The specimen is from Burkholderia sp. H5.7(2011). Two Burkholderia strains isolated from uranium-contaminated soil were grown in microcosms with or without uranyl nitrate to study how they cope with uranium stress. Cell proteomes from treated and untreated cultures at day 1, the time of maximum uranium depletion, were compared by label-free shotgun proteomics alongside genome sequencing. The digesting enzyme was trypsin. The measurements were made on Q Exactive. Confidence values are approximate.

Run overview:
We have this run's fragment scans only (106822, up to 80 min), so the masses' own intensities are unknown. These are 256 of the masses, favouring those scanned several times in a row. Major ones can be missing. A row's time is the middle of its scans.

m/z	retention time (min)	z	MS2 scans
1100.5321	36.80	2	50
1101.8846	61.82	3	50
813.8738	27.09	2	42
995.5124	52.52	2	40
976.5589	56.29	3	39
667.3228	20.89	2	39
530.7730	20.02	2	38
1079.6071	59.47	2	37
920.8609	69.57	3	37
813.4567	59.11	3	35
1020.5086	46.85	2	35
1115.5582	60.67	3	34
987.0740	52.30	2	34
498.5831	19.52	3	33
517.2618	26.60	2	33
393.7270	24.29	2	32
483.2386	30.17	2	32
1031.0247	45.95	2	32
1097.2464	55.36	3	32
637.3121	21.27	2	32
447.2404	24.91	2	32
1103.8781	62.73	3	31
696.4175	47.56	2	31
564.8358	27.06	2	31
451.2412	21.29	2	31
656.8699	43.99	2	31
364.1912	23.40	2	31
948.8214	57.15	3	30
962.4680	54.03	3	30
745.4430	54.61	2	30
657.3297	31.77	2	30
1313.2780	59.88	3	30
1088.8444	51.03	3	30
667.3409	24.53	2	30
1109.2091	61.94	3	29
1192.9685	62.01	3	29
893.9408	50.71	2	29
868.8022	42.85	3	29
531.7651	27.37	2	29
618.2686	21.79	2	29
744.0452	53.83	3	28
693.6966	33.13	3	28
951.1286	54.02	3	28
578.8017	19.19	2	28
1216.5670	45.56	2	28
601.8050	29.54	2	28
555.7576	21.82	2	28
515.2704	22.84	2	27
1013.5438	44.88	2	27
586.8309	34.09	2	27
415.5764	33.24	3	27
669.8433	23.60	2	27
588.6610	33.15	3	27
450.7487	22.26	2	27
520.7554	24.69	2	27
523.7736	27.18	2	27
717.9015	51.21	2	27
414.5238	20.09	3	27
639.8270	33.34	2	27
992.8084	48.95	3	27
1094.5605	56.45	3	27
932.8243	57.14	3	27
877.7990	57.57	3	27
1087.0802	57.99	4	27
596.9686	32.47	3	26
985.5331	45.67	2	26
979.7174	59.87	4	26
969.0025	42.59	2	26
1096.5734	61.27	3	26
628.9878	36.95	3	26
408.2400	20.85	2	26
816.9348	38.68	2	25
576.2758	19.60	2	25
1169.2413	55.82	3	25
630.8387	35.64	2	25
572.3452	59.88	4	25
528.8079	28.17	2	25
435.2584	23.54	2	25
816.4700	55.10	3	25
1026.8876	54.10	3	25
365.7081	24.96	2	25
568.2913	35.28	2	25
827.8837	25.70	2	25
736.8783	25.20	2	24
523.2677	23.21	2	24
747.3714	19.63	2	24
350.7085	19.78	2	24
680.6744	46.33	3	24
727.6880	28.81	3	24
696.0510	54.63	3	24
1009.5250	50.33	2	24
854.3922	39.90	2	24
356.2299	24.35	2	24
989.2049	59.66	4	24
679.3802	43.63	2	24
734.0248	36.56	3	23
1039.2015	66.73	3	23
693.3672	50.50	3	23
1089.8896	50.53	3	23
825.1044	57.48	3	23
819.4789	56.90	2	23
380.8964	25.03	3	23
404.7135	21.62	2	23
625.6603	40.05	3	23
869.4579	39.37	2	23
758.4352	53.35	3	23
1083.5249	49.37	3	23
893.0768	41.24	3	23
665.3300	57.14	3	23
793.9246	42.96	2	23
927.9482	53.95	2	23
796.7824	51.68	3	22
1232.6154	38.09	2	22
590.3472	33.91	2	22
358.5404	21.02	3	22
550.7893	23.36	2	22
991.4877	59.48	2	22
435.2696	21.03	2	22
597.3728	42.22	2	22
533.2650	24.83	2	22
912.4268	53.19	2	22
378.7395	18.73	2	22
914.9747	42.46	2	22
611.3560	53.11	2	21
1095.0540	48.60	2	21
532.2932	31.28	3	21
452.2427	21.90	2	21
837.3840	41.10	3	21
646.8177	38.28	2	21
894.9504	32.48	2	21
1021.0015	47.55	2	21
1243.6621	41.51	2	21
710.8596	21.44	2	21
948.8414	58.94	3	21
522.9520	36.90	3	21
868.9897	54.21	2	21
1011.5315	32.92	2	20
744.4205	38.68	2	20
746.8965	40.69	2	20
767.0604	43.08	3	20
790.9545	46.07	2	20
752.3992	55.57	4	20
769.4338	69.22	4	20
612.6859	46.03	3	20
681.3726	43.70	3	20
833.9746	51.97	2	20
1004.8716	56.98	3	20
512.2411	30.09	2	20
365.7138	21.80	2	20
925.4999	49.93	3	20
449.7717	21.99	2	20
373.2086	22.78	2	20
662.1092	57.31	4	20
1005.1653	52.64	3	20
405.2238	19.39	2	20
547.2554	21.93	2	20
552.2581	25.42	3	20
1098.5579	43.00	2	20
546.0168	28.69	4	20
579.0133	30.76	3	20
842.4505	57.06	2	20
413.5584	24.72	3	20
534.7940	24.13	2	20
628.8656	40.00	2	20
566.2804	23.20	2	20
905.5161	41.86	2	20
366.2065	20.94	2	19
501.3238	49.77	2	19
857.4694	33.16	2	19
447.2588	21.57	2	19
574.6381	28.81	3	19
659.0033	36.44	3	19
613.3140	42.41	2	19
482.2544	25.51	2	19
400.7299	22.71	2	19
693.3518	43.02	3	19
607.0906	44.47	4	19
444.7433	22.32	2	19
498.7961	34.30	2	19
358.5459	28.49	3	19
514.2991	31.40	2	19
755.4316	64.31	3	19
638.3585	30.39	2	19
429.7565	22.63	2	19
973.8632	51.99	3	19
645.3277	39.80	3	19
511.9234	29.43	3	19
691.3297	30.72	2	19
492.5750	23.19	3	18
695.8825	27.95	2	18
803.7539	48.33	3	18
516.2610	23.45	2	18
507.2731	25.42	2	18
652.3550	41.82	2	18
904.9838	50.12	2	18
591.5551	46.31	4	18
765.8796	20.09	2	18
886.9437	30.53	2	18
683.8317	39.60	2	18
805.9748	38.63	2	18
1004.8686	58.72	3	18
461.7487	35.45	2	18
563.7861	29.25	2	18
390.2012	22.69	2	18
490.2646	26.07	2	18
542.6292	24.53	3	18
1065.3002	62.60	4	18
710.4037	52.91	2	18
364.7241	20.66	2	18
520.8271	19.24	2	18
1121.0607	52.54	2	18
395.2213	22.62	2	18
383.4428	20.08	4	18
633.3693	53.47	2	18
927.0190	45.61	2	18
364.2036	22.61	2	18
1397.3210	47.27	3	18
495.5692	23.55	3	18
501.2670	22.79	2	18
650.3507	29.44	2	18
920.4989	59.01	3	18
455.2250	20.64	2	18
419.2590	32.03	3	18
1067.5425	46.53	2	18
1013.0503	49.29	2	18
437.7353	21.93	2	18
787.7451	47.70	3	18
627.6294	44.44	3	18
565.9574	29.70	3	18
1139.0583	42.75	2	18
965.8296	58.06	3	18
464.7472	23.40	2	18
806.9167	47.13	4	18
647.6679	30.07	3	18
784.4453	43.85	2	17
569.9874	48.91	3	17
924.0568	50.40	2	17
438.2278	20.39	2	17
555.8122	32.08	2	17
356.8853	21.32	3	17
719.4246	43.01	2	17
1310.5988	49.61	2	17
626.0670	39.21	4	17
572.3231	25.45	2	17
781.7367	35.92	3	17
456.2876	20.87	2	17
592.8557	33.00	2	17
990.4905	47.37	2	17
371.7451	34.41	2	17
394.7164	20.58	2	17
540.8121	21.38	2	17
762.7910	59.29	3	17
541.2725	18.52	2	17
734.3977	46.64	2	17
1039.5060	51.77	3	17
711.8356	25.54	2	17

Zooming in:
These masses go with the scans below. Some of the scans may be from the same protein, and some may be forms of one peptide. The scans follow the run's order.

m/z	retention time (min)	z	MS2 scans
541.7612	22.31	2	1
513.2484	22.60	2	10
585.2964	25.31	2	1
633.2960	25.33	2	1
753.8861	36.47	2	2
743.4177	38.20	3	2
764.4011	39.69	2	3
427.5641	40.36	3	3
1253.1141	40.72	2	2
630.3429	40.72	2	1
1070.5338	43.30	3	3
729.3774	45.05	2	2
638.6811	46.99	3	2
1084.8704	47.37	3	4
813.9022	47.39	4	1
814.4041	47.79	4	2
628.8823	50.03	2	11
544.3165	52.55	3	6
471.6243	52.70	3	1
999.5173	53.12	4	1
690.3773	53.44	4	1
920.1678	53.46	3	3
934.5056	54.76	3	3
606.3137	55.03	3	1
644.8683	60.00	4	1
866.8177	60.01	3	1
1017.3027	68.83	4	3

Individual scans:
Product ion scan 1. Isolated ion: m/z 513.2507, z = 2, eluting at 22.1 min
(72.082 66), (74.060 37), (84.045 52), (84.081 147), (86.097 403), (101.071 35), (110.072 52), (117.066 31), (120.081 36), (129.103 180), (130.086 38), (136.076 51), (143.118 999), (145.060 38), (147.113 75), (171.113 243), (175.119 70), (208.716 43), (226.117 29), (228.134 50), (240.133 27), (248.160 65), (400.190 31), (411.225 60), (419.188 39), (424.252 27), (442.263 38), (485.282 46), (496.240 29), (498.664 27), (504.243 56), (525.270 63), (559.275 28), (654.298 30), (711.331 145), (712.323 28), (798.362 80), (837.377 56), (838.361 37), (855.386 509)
Rank 1: GLGSGENYTK (99%)
Fragment matches:
147.11: y1
248.16: y2
411.23: y3
525.27: y4
711.33: y6
798.36: y7
855.39: y8
171.11: b2
228.13: b3
129.10: y1-H2O
130.09: y1-NH3
837.38: y8-H2O
838.36: y8-NH3
419.19: y8-H2O++
143.12: a2
504.24: prec-H2O++
117.07: GS-CO internal
145.06: GS internal
74.06: imm(T)
84.05: imm(E-H2O)
84.08: imm(K-NH3)
86.10: imm(L/I)
136.08: imm(Y)

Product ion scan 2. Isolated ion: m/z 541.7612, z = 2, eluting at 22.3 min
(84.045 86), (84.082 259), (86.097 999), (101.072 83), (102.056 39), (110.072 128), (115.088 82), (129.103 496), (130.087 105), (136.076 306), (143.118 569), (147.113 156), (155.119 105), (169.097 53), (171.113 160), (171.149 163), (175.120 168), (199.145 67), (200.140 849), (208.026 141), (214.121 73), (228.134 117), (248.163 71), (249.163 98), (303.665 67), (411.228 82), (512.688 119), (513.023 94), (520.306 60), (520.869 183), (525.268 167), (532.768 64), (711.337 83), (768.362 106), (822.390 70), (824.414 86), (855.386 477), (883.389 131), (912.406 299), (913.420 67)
Against scan 1, this peptide measures about 57.02 Da heavier. Recurring here: that scan's b2, b3, y1, y2, y3 and y4. Moved by the same mass: that scan's y6 to 768.36, y7 to 855.39, y8 to 912.41.
Rank 1: GLGSGE(cam)NYTK (90%)
Fragment matches:
147.11: y1
248.16: y2
411.23: y3
525.27: y4
711.34: y5
768.36: y6
855.39: y7
912.41: y8
171.11: b2
228.13: b3
129.10: y1-H2O
130.09: y1-NH3
143.12: a2
200.14: a3
84.08: imm(K-NH3)
86.10: imm(L/I)
136.08: imm(Y)

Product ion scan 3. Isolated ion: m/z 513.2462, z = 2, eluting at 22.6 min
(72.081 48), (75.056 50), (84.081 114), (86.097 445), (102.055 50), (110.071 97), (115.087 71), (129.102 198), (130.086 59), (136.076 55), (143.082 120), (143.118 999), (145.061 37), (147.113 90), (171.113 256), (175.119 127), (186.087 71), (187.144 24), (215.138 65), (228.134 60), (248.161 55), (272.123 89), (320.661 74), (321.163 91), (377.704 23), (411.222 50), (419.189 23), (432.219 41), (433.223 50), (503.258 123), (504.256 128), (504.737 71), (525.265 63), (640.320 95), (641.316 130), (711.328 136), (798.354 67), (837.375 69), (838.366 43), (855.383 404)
The same precursor as scan 1 and at about the same time. Shared peaks include scan 1's b3, y1, y2, y3, y4, y6, y7 and y8.
Rank 1: GLGSGENYTK (99%)
Fragment matches:
147.11: y1
248.16: y2
411.22: y3
525.27: y4
711.33: y6
798.35: y7
855.38: y8
171.11: b2
228.13: b3
129.10: y1-H2O
130.09: y1-NH3
837.38: y8-H2O
419.19: y8-H2O++
143.12: a2
504.74: prec-NH3++
145.06: GS internal
84.08: imm(K-NH3)
86.10: imm(L/I)
102.06: imm(E)
136.08: imm(Y)

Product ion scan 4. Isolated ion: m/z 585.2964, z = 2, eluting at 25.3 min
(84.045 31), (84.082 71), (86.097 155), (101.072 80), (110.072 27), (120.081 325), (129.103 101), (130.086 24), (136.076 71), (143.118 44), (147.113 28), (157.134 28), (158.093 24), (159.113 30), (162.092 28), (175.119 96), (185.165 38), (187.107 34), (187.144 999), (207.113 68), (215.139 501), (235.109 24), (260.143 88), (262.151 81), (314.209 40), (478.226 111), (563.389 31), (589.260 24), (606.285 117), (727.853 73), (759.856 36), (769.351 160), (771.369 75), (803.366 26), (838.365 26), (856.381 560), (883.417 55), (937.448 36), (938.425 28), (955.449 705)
Rank 1: TIVSYQSESR (99%)
Fragment matches:
175.12: y1
262.15: y2
478.23: y4
606.29: y5
769.35: y6
856.38: y7
955.45: y8
215.14: b2
314.21: b3
158.09: y1-NH3
589.26: y5-NH3
838.37: y7-H2O
938.43: y8-NH3
187.14: a2
159.11: VS-CO internal
187.11: VS internal
84.05: imm(E-H2O)
86.10: imm(L/I)
101.07: imm(Q)
136.08: imm(Y)

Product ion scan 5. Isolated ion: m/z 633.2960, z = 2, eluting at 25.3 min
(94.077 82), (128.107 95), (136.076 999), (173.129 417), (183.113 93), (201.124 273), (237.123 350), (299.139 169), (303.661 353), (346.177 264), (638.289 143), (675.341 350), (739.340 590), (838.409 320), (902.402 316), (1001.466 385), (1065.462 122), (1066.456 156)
Rank 1: VTYYTTM(ox)SGAR (90%)
Fragment matches:
638.29: y6
739.34: y7
902.40: y8
1065.46: y9
201.12: b2
675.34: y7-CH4SO
838.41: y8-CH4SO
1001.47: y9-CH4SO
183.11: b2-H2O
346.18: b3-H2O
173.13: a2
136.08: imm(Y)
1066.46: y9 isotope

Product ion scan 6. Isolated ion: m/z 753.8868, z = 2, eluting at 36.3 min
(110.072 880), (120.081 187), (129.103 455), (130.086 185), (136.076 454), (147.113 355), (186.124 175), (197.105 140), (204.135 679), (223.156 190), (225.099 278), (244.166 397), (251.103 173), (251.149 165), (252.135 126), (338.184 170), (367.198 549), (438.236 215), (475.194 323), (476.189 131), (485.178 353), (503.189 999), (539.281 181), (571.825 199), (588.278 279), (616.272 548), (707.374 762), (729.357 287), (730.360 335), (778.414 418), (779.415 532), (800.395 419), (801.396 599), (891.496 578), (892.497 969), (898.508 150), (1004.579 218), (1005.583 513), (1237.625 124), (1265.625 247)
Rank 1: DYSHILAPATAYGK (99%)
Fragment matches:
147.11: y1
204.14: y2
367.20: y3
438.24: y4
539.28: y5
707.37: y7
778.41: y8
891.50: y9
1004.58: y10
503.19: b4
616.27: b5
729.36: b6
800.40: b7
129.10: y1-H2O
130.09: y1-NH3
186.12: y2-H2O
485.18: b4-H2O
251.10: a2
475.19: a4
588.28: a5
197.11: SH-CO internal
223.16: HI-CO internal
225.10: SH internal
251.15: HI internal
338.18: SHI internal
110.07: imm(H)
136.08: imm(Y)

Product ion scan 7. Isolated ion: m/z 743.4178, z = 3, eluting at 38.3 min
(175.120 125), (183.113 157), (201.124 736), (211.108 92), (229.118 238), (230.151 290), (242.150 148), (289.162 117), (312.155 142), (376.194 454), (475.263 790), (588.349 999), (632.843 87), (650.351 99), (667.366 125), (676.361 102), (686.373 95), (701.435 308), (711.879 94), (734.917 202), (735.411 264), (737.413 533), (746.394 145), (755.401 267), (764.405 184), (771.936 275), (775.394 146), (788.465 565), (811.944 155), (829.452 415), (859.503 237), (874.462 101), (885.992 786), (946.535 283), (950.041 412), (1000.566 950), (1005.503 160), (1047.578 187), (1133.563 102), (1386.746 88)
Rank 1: EVTKLDRPELTSASIIVSGGR (99%)
Fragment matches:
175.12: y1
289.16: y3
376.19: y4
475.26: y5
588.35: y6
701.44: y7
788.47: y8
859.50: y9
946.54: y10
1047.58: y11
1386.75: y14
771.94: y15++
829.45: y16++
885.99: y17++
950.04: y18++
1000.57: y19++
229.12: b2
686.37: b6
764.41: b14++
211.11: b2-H2O
312.16: b3-H2O
632.84: b11-H2O++
676.36: b12-H2O++
711.88: b13-H2O++
755.40: b14-H2O++
811.94: b15-H2O++
201.12: a2
737.41: prec-H2O+++
230.15: TK internal

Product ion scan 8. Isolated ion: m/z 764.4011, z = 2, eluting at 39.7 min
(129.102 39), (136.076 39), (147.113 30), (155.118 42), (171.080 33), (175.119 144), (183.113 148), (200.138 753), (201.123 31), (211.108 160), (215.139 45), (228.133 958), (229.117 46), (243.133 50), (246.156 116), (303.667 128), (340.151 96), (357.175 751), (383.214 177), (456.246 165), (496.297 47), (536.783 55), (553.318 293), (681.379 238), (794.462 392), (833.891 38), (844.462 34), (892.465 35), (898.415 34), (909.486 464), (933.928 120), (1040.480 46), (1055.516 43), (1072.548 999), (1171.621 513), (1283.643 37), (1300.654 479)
Rank 1: NLEVYDLQGLHAR (99%)
Fragment matches:
175.12: y1
246.16: y2
383.21: y3
496.30: y4
553.32: y5
681.38: y6
794.46: y7
909.49: y8
1072.55: y9
536.78: y9++
1171.62: y10
1300.65: y11
228.13: b2
357.18: b3
456.25: b4
892.47: y8-NH3
1055.52: y9-NH3
1283.64: y11-NH3
211.11: b2-NH3
340.15: b3-NH3
200.14: a2
201.12: EV-CO internal
215.14: LE-CO internal
229.12: EV internal
243.13: LE internal
136.08: imm(Y)

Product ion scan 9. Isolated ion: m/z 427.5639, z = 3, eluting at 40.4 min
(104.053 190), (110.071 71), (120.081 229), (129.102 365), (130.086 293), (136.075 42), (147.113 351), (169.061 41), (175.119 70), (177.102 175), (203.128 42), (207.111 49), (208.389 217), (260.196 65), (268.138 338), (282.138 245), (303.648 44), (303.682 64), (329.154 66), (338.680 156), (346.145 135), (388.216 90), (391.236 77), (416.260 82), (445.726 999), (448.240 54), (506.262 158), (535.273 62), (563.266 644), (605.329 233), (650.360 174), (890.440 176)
Rank 1: DGRPHIVDMIK (99%)
Fragment matches:
147.11: y1
260.20: y2
391.24: y3
506.26: y4
605.33: y5
329.15: b3
563.27: b5
282.14: b5++
338.68: b6++
388.22: b7++
890.44: b8
445.73: b8++
129.10: y1-H2O
130.09: y1-NH3
535.27: a5
346.15: VDM internal
448.24: GRPH internal
104.05: imm(M)
110.07: imm(H)

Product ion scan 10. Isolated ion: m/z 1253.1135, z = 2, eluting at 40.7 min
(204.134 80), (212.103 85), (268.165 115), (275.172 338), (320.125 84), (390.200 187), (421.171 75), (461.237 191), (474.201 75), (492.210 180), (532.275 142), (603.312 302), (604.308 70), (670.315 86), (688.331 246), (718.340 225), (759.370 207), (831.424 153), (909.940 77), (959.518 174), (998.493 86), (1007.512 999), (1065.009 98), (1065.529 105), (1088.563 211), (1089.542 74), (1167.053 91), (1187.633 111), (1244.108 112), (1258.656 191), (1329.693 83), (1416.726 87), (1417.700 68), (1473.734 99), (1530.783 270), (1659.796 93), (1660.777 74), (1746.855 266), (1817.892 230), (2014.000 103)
Rank 1: ATGFDPVAAEGGSASVDKIEAAADAGK (99%)
Fragment matches:
204.13: y2
275.17: y3
390.20: y4
461.24: y5
532.28: y6
603.31: y7
1088.56: y11
1187.63: y12
1746.86: y19
1817.89: y20
2014.00: y22
1007.51: y22++
492.21: b5
688.33: b7
759.37: b8
1660.78: b18
212.10: b3-H2O
474.20: b5-H2O
670.32: b7-H2O
1244.11: prec-H2O++
268.17: PVA internal
320.13: GFD internal
421.17: TGFD internal

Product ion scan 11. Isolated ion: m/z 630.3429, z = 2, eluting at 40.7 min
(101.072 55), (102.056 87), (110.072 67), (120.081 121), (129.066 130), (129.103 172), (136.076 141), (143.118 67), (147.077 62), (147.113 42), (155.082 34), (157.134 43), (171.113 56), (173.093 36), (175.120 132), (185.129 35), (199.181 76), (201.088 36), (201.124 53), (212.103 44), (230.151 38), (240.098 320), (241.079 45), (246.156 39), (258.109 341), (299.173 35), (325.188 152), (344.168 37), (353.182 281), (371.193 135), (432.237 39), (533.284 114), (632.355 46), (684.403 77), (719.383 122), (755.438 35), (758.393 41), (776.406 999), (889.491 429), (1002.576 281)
Rank 1: EQLVASVTAWR (99%)
Fragment matches:
175.12: y1
432.24: y3
533.28: y4
632.36: y5
719.38: y6
889.49: y8
1002.58: y9
258.11: b2
371.19: b3
240.10: b2-H2O
353.18: b3-H2O
102.06: a1
143.12: VA-CO internal
155.08: TA-H2O internal
171.11: VA internal
173.09: TA internal
201.12: VT internal
101.07: imm(Q)

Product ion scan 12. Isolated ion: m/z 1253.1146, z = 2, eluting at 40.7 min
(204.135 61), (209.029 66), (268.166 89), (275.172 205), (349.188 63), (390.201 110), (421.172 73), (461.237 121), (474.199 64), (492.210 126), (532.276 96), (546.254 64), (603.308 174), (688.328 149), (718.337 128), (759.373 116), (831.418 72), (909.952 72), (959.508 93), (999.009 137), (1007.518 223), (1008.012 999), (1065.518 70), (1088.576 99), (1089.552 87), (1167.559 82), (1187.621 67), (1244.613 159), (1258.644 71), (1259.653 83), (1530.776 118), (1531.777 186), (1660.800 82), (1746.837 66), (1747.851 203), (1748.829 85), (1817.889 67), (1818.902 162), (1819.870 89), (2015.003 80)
The same precursor as scan 10 and at about the same time. The peaks in common include that scan's y5, y6, y7, y11, y12, y19, y20 and y22++.
Rank 1: ATGFDPVAAEGGSASVDKIEAAADAGK (90%)
Fragment matches:
204.14: y2
275.17: y3
390.20: y4
461.24: y5
532.28: y6
603.31: y7
1088.58: y11
1187.62: y12
1746.84: y19
1817.89: y20
1007.52: y22++
492.21: b5
688.33: b7
759.37: b8
1660.80: b18
999.01: y22-NH3++
474.20: b5-H2O
1244.61: prec-NH3++
268.17: PVA internal
421.17: TGFD internal

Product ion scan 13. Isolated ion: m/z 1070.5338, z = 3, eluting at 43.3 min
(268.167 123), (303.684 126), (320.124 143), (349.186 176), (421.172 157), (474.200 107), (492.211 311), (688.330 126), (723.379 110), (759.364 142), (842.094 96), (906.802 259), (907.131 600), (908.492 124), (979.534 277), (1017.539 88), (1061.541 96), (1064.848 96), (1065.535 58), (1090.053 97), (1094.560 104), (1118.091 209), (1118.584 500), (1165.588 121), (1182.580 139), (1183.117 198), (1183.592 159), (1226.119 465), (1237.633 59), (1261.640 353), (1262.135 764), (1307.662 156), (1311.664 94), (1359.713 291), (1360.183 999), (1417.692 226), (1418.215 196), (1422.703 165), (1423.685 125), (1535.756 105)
Compared with scan 12, this peptide measures about 704.36 Da heavier. The peaks in common include that scan's b5, b7 and b8. Moved by the same mass: that scan's y2 to 908.49 (y8 here), y3 to 979.53 (y9 here), y4 to 1094.56 (y10 here), y5 to 1165.59 (y11 here), y7 to 1307.66 (y13 here).
Rank 1: ATGFDPVAAEGGSASVDKIEAAADAGKSQFVSR (90%)
Fragment matches:
723.38: y6
908.49: y8
979.53: y9
1094.56: y10
1165.59: y11
1307.66: y13
1226.12: y25++
1261.64: y26++
1359.71: y28++
492.21: b5
688.33: b7
759.36: b8
474.20: b5-H2O
1064.85: prec-NH3+++
268.17: PVA internal
320.12: GFD internal
421.17: TGFD internal
1262.14: y26++ isotope

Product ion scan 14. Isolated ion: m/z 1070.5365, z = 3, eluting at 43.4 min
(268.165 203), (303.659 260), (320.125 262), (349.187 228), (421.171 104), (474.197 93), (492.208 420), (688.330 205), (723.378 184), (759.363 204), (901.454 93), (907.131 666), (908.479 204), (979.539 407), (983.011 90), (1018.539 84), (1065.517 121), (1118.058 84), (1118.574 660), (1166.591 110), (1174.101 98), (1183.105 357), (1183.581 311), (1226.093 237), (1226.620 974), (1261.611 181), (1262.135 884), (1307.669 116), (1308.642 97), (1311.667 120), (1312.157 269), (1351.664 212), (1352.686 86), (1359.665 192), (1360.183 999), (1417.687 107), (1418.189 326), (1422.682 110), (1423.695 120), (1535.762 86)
Same precursor as scan 13 and at about the same time. Recurring here: that scan's b5, b7, b8, y6, y8, y9, y13 and y25++.
Rank 1: ATGFDPVAAEGGSASVDKIEAAADAGKSQFVSR (90%)
Fragment matches:
723.38: y6
908.48: y8
979.54: y9
1307.67: y13
1226.09: y25++
1261.61: y26++
1359.67: y28++
492.21: b5
688.33: b7
759.36: b8
1417.69: b16
1351.66: b29++
474.20: b5-H2O
268.17: PVA internal
320.13: GFD internal
421.17: TGFD internal

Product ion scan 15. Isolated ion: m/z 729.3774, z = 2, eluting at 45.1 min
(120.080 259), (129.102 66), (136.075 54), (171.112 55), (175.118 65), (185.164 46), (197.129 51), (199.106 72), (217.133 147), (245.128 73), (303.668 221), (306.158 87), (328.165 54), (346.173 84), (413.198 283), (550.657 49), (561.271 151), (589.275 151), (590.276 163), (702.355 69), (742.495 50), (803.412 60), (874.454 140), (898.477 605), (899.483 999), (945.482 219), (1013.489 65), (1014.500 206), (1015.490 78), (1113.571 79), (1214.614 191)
Rank 1: FPTVDPVLGPEMR (99%)
Fragment matches:
175.12: y1
306.16: y2
589.28: y5
702.36: y6
898.48: y8
245.13: b2
346.17: b3
328.17: b3-H2O
217.13: a2
413.20: PTVD internal
120.08: imm(F)

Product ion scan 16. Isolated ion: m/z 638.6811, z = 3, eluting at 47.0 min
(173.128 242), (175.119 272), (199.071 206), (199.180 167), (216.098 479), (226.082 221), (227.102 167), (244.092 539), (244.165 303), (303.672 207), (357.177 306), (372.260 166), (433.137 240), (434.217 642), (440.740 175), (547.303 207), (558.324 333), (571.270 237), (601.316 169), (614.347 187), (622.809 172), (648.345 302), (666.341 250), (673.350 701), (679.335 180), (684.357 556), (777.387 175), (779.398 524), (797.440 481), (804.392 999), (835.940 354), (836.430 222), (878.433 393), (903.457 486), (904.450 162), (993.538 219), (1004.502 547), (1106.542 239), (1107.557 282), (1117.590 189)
Rank 1: LPESGTVLLTVMDADKPK (99%)
Fragment matches:
244.17: y2
372.26: y3
558.32: y5
673.35: y6
804.39: y7
903.46: y8
1004.50: y9
1117.59: y10
684.36: b7
797.44: b8
835.94: b16++
666.34: b7-H2O
227.10: PE internal
433.14: MDAD internal
571.27: PESGTV internal
Probable co-eluting peptide: NELLEAHDITETIGAMR, 3+, precursor 638.32. Ions: y1 175.12, b2 244.09, b3 357.18, y4 434.22, y5 547.30, y6 648.35, y7 777.39, y8 878.43, y10 1106.54

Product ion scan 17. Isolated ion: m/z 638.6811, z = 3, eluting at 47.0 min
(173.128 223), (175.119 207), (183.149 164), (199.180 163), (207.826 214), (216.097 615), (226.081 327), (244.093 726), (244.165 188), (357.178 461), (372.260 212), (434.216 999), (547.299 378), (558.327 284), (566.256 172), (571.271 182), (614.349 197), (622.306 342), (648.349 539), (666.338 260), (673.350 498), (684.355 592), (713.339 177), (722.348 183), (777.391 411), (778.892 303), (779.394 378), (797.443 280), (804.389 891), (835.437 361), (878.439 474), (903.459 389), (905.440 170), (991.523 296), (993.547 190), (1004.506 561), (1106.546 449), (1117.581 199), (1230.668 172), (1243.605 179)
The same precursor as scan 16 and at about the same time. Shared peaks include scan 16's y2, y3, y5, y6, y7, y8, y9 and y10.
Rank 1: LPESGTVLLTVMDADKPK (99%)
Fragment matches:
244.17: y2
372.26: y3
558.33: y5
673.35: y6
804.39: y7
903.46: y8
1004.51: y9
1117.58: y10
1230.67: y11
684.36: b7
797.44: b8
666.34: b7-H2O
183.15: a2
571.27: PESGTV internal
Probable co-eluting peptide: NELLEAHDITETIGAMR, 3+, precursor 638.32. Ions: y1 175.12, b2 244.09, b3 357.18, y4 434.22, y5 547.30, y6 648.35, y7 777.39, y8 878.44, y9 991.52, y10 1106.55, y11 1243.61

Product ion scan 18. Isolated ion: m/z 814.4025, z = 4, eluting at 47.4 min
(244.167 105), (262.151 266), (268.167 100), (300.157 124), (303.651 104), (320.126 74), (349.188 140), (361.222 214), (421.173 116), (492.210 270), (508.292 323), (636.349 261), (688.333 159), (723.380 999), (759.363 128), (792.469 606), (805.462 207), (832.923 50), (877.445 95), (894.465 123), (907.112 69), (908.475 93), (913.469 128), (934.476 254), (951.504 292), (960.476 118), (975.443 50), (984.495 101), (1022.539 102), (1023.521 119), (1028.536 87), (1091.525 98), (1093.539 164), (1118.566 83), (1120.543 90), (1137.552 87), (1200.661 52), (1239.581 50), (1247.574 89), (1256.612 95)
Rank 1: ATGFDPVAAEGGSASVEKIEAAADTGKSQFVSR selected as M+1 (90%)
Fragment matches:
262.15: y2
361.22: y3
508.29: y4
636.35: y5
723.38: y6
492.21: b5
688.33: b7
759.36: b8
268.17: PVA internal
320.13: GFD internal
421.17: TGFD internal

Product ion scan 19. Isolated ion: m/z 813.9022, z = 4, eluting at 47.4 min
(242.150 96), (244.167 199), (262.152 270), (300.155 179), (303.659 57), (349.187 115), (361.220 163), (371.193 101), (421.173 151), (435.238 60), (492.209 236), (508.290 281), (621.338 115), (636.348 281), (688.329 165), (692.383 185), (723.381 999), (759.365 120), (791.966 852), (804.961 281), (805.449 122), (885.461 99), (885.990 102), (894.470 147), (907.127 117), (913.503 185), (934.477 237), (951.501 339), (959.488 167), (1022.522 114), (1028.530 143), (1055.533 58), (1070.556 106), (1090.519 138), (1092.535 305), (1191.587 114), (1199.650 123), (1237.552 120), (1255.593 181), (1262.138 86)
Rank 1: ATGFDPVAAEGGSASVDKIEAAADAGK(carb)SQFVSR (40%); else another sequence or form (60%)
Fragment matches:
262.15: y2
361.22: y3
508.29: y4
636.35: y5
723.38: y6
894.47: y7
951.50: y8
1022.52: y9
959.49: y29+++
492.21: b5
688.33: b7
759.37: b8
934.48: y8-NH3
1191.59: y11-NH3
242.15: VAA internal
371.19: VAAE internal
421.17: TGFD internal

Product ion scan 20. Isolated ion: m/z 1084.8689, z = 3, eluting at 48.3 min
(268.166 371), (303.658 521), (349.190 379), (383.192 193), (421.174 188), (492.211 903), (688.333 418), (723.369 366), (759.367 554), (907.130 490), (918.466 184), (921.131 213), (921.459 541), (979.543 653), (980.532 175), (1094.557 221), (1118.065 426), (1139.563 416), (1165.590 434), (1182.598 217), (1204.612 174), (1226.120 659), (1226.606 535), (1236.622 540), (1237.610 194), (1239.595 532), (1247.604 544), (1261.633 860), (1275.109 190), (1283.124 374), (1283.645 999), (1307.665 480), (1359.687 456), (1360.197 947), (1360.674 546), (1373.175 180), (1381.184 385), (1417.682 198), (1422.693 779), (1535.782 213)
Rank 1: ATGFDPVAAEGGSASVDK(carb)IEAAADAGKSQFVSR (35%); else another sequence or form (65%)
Fragment matches:
723.37: y6
979.54: y9
1094.56: y10
1165.59: y11
1236.62: y12
1307.67: y13
918.47: y17++
1247.60: y25++
1283.12: y26++
1381.18: y28++
492.21: b5
688.33: b7
759.37: b8
1417.68: b16
1373.18: b29++
268.17: PVA internal
383.19: DPVA internal
421.17: TGFD internal

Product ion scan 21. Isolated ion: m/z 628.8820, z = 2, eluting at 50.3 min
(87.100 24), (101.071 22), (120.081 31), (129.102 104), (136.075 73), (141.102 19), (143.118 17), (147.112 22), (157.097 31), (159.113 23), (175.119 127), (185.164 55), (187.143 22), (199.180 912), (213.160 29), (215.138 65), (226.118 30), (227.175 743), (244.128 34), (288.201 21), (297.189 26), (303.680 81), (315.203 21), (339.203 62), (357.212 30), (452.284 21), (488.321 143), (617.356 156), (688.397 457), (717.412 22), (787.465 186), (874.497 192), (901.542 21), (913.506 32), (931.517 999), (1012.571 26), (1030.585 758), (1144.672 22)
Rank 1: LLVGSVAESLLR (99%)
Fragment matches:
175.12: y1
288.20: y2
488.32: y4
617.36: y5
688.40: y6
787.47: y7
874.50: y8
931.52: y9
1030.59: y10
227.18: b2
913.51: y9-H2O
1012.57: y10-H2O
452.28: b5-H2O
199.18: a2
129.10: VG-CO internal
157.10: VG internal
185.16: LV-CO internal
213.16: LV internal
226.12: VGS-H2O internal
244.13: VGS internal
357.21: LVGS internal

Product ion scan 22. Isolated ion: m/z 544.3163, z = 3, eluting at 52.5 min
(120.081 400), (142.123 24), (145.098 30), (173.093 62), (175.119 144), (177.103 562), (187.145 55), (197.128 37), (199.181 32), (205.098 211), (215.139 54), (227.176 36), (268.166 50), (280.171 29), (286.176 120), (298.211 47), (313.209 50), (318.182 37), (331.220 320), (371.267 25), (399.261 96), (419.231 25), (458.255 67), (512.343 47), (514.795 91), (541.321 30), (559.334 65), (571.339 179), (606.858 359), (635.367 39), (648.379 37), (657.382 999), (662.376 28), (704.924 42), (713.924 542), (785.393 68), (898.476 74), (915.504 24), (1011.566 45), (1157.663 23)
Rank 1: no reliable match

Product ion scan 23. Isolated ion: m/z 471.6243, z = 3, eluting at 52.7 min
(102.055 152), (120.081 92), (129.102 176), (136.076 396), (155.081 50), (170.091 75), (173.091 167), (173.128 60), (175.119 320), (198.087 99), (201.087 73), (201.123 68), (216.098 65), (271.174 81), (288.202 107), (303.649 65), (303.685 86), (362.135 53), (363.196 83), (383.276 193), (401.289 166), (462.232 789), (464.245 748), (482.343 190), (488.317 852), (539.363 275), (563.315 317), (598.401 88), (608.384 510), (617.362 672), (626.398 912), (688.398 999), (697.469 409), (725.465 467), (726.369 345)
Against scan 21, this peptide measures about 156.10 Da heavier. The peaks in common include scan 21's y1, y2, y4, y5 and y6. Moved by the same mass: that scan's b2 to 383.28 (b3 here).
Rank 1: RLLVGSVAESLLR (99%)
Fragment matches:
175.12: y1
288.20: y2
401.29: y3
488.32: y4
617.36: y5
688.40: y6
383.28: b3
482.34: b4
539.36: b5
626.40: b6
725.47: b7
271.17: y2-NH3
608.38: b6-H2O
598.40: a6
697.47: a7
173.09: AE-CO internal
173.13: SL-CO internal
201.09: AE internal
201.12: SL internal
102.06: imm(E)

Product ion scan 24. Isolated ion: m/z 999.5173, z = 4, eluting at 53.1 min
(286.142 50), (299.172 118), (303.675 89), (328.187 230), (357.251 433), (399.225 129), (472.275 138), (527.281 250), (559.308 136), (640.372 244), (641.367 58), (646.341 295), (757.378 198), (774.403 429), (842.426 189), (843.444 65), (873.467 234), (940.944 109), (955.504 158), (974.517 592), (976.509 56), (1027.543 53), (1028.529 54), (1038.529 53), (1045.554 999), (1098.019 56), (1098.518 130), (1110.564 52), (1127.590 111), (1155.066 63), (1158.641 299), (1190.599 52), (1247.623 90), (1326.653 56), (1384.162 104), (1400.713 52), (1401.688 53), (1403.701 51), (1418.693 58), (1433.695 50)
Rank 1: LDVAQISDITAVDSADTFERPIYAGN(deam)AIATVQSSDPIK selected as M+2 (45%); else LDVAQISDITAVDSADTFERPIYAGNAIATVQSSDPIK selected as M+3 (40%)
Either deamidation, or the instrument picked a heavier isotope.
Fragment matches (top candidate):
357.25: y3
472.28: y4
559.31: y5
646.34: y6
774.40: y7
873.47: y8
974.52: y9
1045.55: y10
1158.64: y11
1247.62: y23++
1326.65: y25++
1384.16: y26++
1433.70: y27++
328.19: b3
399.23: b4
527.28: b5
640.37: b6
842.43: b8
955.50: b9
1127.59: b11
757.38: y7-NH3
1027.54: y10-H2O
1028.53: y10-NH3
1038.53: b10-H2O
1110.56: b11-NH3
286.14: DVA internal
299.17: VAQ internal

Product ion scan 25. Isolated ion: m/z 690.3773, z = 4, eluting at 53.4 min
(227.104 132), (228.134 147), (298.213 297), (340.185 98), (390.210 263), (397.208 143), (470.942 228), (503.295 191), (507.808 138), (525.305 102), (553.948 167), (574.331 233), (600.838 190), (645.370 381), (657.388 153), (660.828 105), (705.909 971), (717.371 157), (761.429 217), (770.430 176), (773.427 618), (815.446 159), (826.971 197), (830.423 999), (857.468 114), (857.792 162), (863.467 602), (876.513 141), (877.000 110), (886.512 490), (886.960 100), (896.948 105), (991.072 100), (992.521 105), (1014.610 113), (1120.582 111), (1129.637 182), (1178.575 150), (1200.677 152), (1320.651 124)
Rank 1: GLGSGENYTKVLEPLADKLQAALGASR (99%)
Fragment matches:
390.21: y4
503.30: y5
574.33: y6
645.37: y7
773.43: y8
886.51: y9
1014.61: y10
507.81: y10++
1129.64: y11
1200.68: y12
600.84: y12++
657.39: y13++
705.91: y14++
470.94: y14+++
770.43: y15++
826.97: y16++
876.51: y17++
991.07: y19++
815.45: y23+++
863.47: y25+++
228.13: b3
761.43: y15-H2O++
227.10: EP internal
340.19: LEP internal
397.21: PLAD internal
525.31: PLADK internal

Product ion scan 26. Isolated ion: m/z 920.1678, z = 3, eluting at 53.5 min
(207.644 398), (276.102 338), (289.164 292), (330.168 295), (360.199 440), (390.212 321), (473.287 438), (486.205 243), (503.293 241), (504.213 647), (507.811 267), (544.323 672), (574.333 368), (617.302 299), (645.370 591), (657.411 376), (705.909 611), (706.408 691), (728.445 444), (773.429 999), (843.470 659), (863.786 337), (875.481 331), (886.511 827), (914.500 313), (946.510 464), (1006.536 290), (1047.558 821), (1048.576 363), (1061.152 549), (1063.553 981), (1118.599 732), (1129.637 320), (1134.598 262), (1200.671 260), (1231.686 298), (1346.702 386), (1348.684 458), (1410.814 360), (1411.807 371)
The same neutral mass as scan 25, at another charge and at about the same time. Recurring here: scan 25's y6, y7, y8, y9, y10++, y11, y12 and y14++.
Rank 1: GLGSGENYTKVLEPLADKLQAALGASR (90%)
Fragment matches:
390.21: y4
503.29: y5
574.33: y6
645.37: y7
773.43: y8
886.51: y9
507.81: y10++
1129.64: y11
1200.67: y12
1410.81: y14
705.91: y14++
1348.68: b13
914.50: prec-NH3+++
706.41: y14++ isotope
1411.81: y14 isotope

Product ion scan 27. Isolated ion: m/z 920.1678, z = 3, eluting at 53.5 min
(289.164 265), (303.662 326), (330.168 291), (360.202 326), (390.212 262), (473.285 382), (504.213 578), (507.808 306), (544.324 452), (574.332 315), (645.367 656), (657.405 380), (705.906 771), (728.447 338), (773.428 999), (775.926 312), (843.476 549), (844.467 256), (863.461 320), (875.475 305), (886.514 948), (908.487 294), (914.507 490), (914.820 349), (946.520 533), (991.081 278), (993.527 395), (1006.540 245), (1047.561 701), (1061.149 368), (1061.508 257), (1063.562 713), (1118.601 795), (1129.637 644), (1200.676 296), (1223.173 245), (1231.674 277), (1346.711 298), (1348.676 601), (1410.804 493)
Same precursor as scan 26 and at about the same time. The peaks in common include that scan's y7, y8, y9, y10++, y11, y12, y14 and y14++.
Rank 1: GLGSGENYTKVLEPLADKLQAALGASR (90%)
Fragment matches:
390.21: y4
574.33: y6
645.37: y7
773.43: y8
886.51: y9
507.81: y10++
1129.64: y11
1200.68: y12
1410.80: y14
705.91: y14++
991.08: y19++
863.46: y25+++
1348.68: b13
993.53: b19++

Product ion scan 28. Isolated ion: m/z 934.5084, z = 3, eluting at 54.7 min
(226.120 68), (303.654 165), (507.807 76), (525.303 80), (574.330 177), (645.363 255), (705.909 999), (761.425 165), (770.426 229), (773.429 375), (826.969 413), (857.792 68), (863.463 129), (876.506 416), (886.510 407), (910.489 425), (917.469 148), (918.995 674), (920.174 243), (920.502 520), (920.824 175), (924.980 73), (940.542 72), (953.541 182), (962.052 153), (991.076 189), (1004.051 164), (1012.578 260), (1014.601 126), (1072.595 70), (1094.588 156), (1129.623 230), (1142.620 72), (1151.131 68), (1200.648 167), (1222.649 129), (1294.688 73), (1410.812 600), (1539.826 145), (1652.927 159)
Rank 1: unassigned

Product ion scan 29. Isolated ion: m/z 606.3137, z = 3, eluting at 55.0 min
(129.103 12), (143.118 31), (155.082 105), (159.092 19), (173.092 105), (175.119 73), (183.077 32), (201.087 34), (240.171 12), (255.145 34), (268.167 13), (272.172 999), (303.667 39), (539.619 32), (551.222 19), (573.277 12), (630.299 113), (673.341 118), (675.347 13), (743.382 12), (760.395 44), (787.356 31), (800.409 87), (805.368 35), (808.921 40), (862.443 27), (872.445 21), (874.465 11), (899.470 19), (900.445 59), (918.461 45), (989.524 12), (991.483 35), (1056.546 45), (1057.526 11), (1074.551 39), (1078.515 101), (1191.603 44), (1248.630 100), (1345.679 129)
Rank 1: not identified

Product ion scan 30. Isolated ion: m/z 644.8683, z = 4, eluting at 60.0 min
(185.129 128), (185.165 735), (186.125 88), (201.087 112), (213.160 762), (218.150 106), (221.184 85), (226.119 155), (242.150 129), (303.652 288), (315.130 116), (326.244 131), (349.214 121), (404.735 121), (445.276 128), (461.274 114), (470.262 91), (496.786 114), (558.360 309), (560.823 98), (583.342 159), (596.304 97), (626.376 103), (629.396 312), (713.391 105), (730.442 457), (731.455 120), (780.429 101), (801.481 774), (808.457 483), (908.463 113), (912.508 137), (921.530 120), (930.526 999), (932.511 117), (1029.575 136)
Rank 1: VLLADAPQLAAGLAENVEATALNIAK (99%)
Fragment matches:
218.15: y2
445.28: y4
558.36: y5
629.40: y6
730.44: y7
801.48: y8
930.53: y9
1029.58: y10
213.16: b2
326.24: b3
583.34: b6
808.46: b8
921.53: b9
912.51: y9-H2O
185.17: a2
185.13: LA internal
201.09: AE internal
226.12: PQ internal
242.15: QL internal
315.13: AEN internal

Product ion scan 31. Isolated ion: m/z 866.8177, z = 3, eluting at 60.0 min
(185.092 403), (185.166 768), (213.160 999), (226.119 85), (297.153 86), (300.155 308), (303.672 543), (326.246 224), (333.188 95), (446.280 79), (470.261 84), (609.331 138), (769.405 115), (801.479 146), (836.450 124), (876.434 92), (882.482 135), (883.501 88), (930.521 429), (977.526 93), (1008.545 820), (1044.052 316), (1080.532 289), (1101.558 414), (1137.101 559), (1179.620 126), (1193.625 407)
Rank 1: VLLADAPQLAAGLAENVEATALNIAK and a sodium ion in place of a proton (+21.982 Da), position not fixed by the fragments (40%); else another sequence or form (60%)
Fragment matches:
801.48: y8
930.52: y9
1008.55: y20++
1044.05: y21++
1101.56: y22++
1137.10: y23++
1193.63: y24++
213.16: b2
326.25: b3
185.17: a2
226.12: PQ internal
297.15: APQ internal
300.16: LAD internal

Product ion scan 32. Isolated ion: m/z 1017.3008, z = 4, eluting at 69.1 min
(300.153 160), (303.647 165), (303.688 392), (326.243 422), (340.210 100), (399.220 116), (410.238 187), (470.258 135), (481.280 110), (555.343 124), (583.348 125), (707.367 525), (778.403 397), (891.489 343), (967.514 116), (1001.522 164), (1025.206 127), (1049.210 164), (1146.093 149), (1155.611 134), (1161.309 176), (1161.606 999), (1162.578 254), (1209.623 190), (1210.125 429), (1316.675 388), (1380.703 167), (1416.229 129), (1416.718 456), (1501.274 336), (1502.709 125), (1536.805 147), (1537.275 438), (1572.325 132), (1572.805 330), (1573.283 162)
Rank 1: VLLADAPQLAAGLAENVEATALN(deam)IAKDYSHILAPATAYGK selected as M+1 (45%); else VLLADAPQLAAGLAENVEATALNIAKDYSHILAPATAYGK selected as M+2 (35%); else VLLADAPQLAAGLAEN(deam)VEATALNIAKDYSHILAPATAYGK selected as M+1 (10%); else another sequence or form (10%)
Either deamidation, or the instrument picked a heavier isotope.
Fragment matches (top candidate):
707.37: y7
778.40: y8
891.49: y9
967.51: y18++
1210.13: y23++
1316.68: y25++
1416.72: y27++
1001.52: y29+++
1537.28: y30++
1025.21: y30+++
1572.81: y31++
1161.61: y34+++
326.24: b3
583.35: b6
300.15: LAD internal
410.24: APQL internal

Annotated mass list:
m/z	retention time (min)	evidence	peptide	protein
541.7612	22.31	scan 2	GLGSGE(cam)NYTK	Electron transfer flavoprotein subunit alpha (A0A103RU64)
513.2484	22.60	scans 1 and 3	GLGSGENYTK	Electron transfer flavoprotein subunit alpha (A0A103RU64)
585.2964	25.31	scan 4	TIVSYQSESR	TetR family transcriptional regulator (A0A1R1JE41)
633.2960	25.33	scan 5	VTYYTTM(ox)SGAR	carB
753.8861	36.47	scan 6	DYSHILAPATAYGK	Electron transfer flavoprotein subunit alpha (A0A103RU64)
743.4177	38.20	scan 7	EVTKLDRPELTSASIIVSGGR	Electron transfer flavoprotein subunit alpha (A0A103RU64)
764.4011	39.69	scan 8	NLEVYDLQGLHAR	carB
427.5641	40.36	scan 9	DGRPHIVDMIK	carB
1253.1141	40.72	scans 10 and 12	ATGFDPVAAEGGSASVDKIEAAADAGK	Electron transfer flavoprotein subunit alpha (A0A103RU64)
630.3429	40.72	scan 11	EQLVASVTAWR	TetR family transcriptional regulator (A0A1R1JE41)
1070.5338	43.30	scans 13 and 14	ATGFDPVAAEGGSASVDKIEAAADAGKSQFVSR	Electron transfer flavoprotein subunit alpha (A0A103RU64)
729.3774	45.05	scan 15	FPTVDPVLGPEMR	carB
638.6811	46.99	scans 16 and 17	LPESGTVLLTVMDADKPK	carB
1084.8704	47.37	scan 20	ATGFDPVAAEGGSASVDK(carb)IEAAADAGKSQFVSR (only a guess)	Electron transfer flavoprotein subunit alpha (A0A103RU64), if the peptide is right
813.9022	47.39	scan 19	ATGFDPVAAEGGSASVDKIEAAADAGK(carb)SQFVSR (only a guess)	Electron transfer flavoprotein subunit alpha (A0A103RU64), if the peptide is right
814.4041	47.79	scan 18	ATGFDPVAAEGGSASVEKIEAAADTGKSQFVSR selected as M+1	a variant or close relative of Electron transfer flavoprotein subunit alpha (A0A103RU64)
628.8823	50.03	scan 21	LLVGSVAESLLR	Universal stress protein UspA (A0A107I9R6)
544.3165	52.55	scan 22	not assigned	-
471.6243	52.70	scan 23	RLLVGSVAESLLR	Universal stress protein UspA (A0A107I9R6)
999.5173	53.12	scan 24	LDVAQISDITAVDSADTFERPIYAGN(deam)AIATVQSSDPIK selected as M+2 (uncertain)	a variant or close relative of Electron transfer flavoprotein subunit alpha (A0A103RU64)
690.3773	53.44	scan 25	GLGSGENYTKVLEPLADKLQAALGASR	Electron transfer flavoprotein subunit alpha (A0A103RU64)
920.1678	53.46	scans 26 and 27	GLGSGENYTKVLEPLADKLQAALGASR	Electron transfer flavoprotein subunit alpha (A0A103RU64)
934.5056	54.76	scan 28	not assigned	-
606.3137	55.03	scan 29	not assigned	-
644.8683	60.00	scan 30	VLLADAPQLAAGLAENVEATALNIAK	a variant or close relative of Electron transfer flavoprotein subunit alpha (A0A103RU64)
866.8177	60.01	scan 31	VLLADAPQLAAGLAENVEATALNIAK, carrying a sodium ion in place of a proton (+21.982 Da) at an undetermined site (only a guess)	a variant or close relative of Electron transfer flavoprotein subunit alpha (A0A103RU64), if the peptide is right
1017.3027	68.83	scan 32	VLLADAPQLAAGLAENVEATALN(deam)IAKDYSHILAPATAYGK selected as M+1 (uncertain)	a variant or close relative of Electron transfer flavoprotein subunit alpha (A0A103RU64)

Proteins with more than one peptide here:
- Scans 1, 2, 3, 6, 7, 10, 12, 13, 14, 18, 24, 25, 26, 27, 30 and 32: 10 peptides of Electron transfer flavoprotein subunit alpha (WJ33_02795, A0A103RU64, Burkholderia ubonensis) or of its close relatives. Scans 19, 20 and 31 may belong here too.
- Scans 4 and 11: 2 peptides of TetR family transcriptional regulator (BW685_11275, A0A1R1JE41, Burkholderia ubonensis). These scans cover residues 121-131 and 190-199 of its 199 residues.
- Scans 5, 8, 9, 15, 16 and 17: 5 peptides of Carbamoyl phosphate synthase large chain (carB, A0AB74DFV7, Burkholderia ubonensis). These scans cover residues 910-922, 949-966, 1006-1016, 1049-1059 and 1070-1082 of its 1084 residues.
- Scans 21 and 23: 2 peptides of Universal stress protein UspA (WM16_26730, A0A107I9R6, Burkholderia ubonensis). These scans cover residues 124-136 of its 156 residues.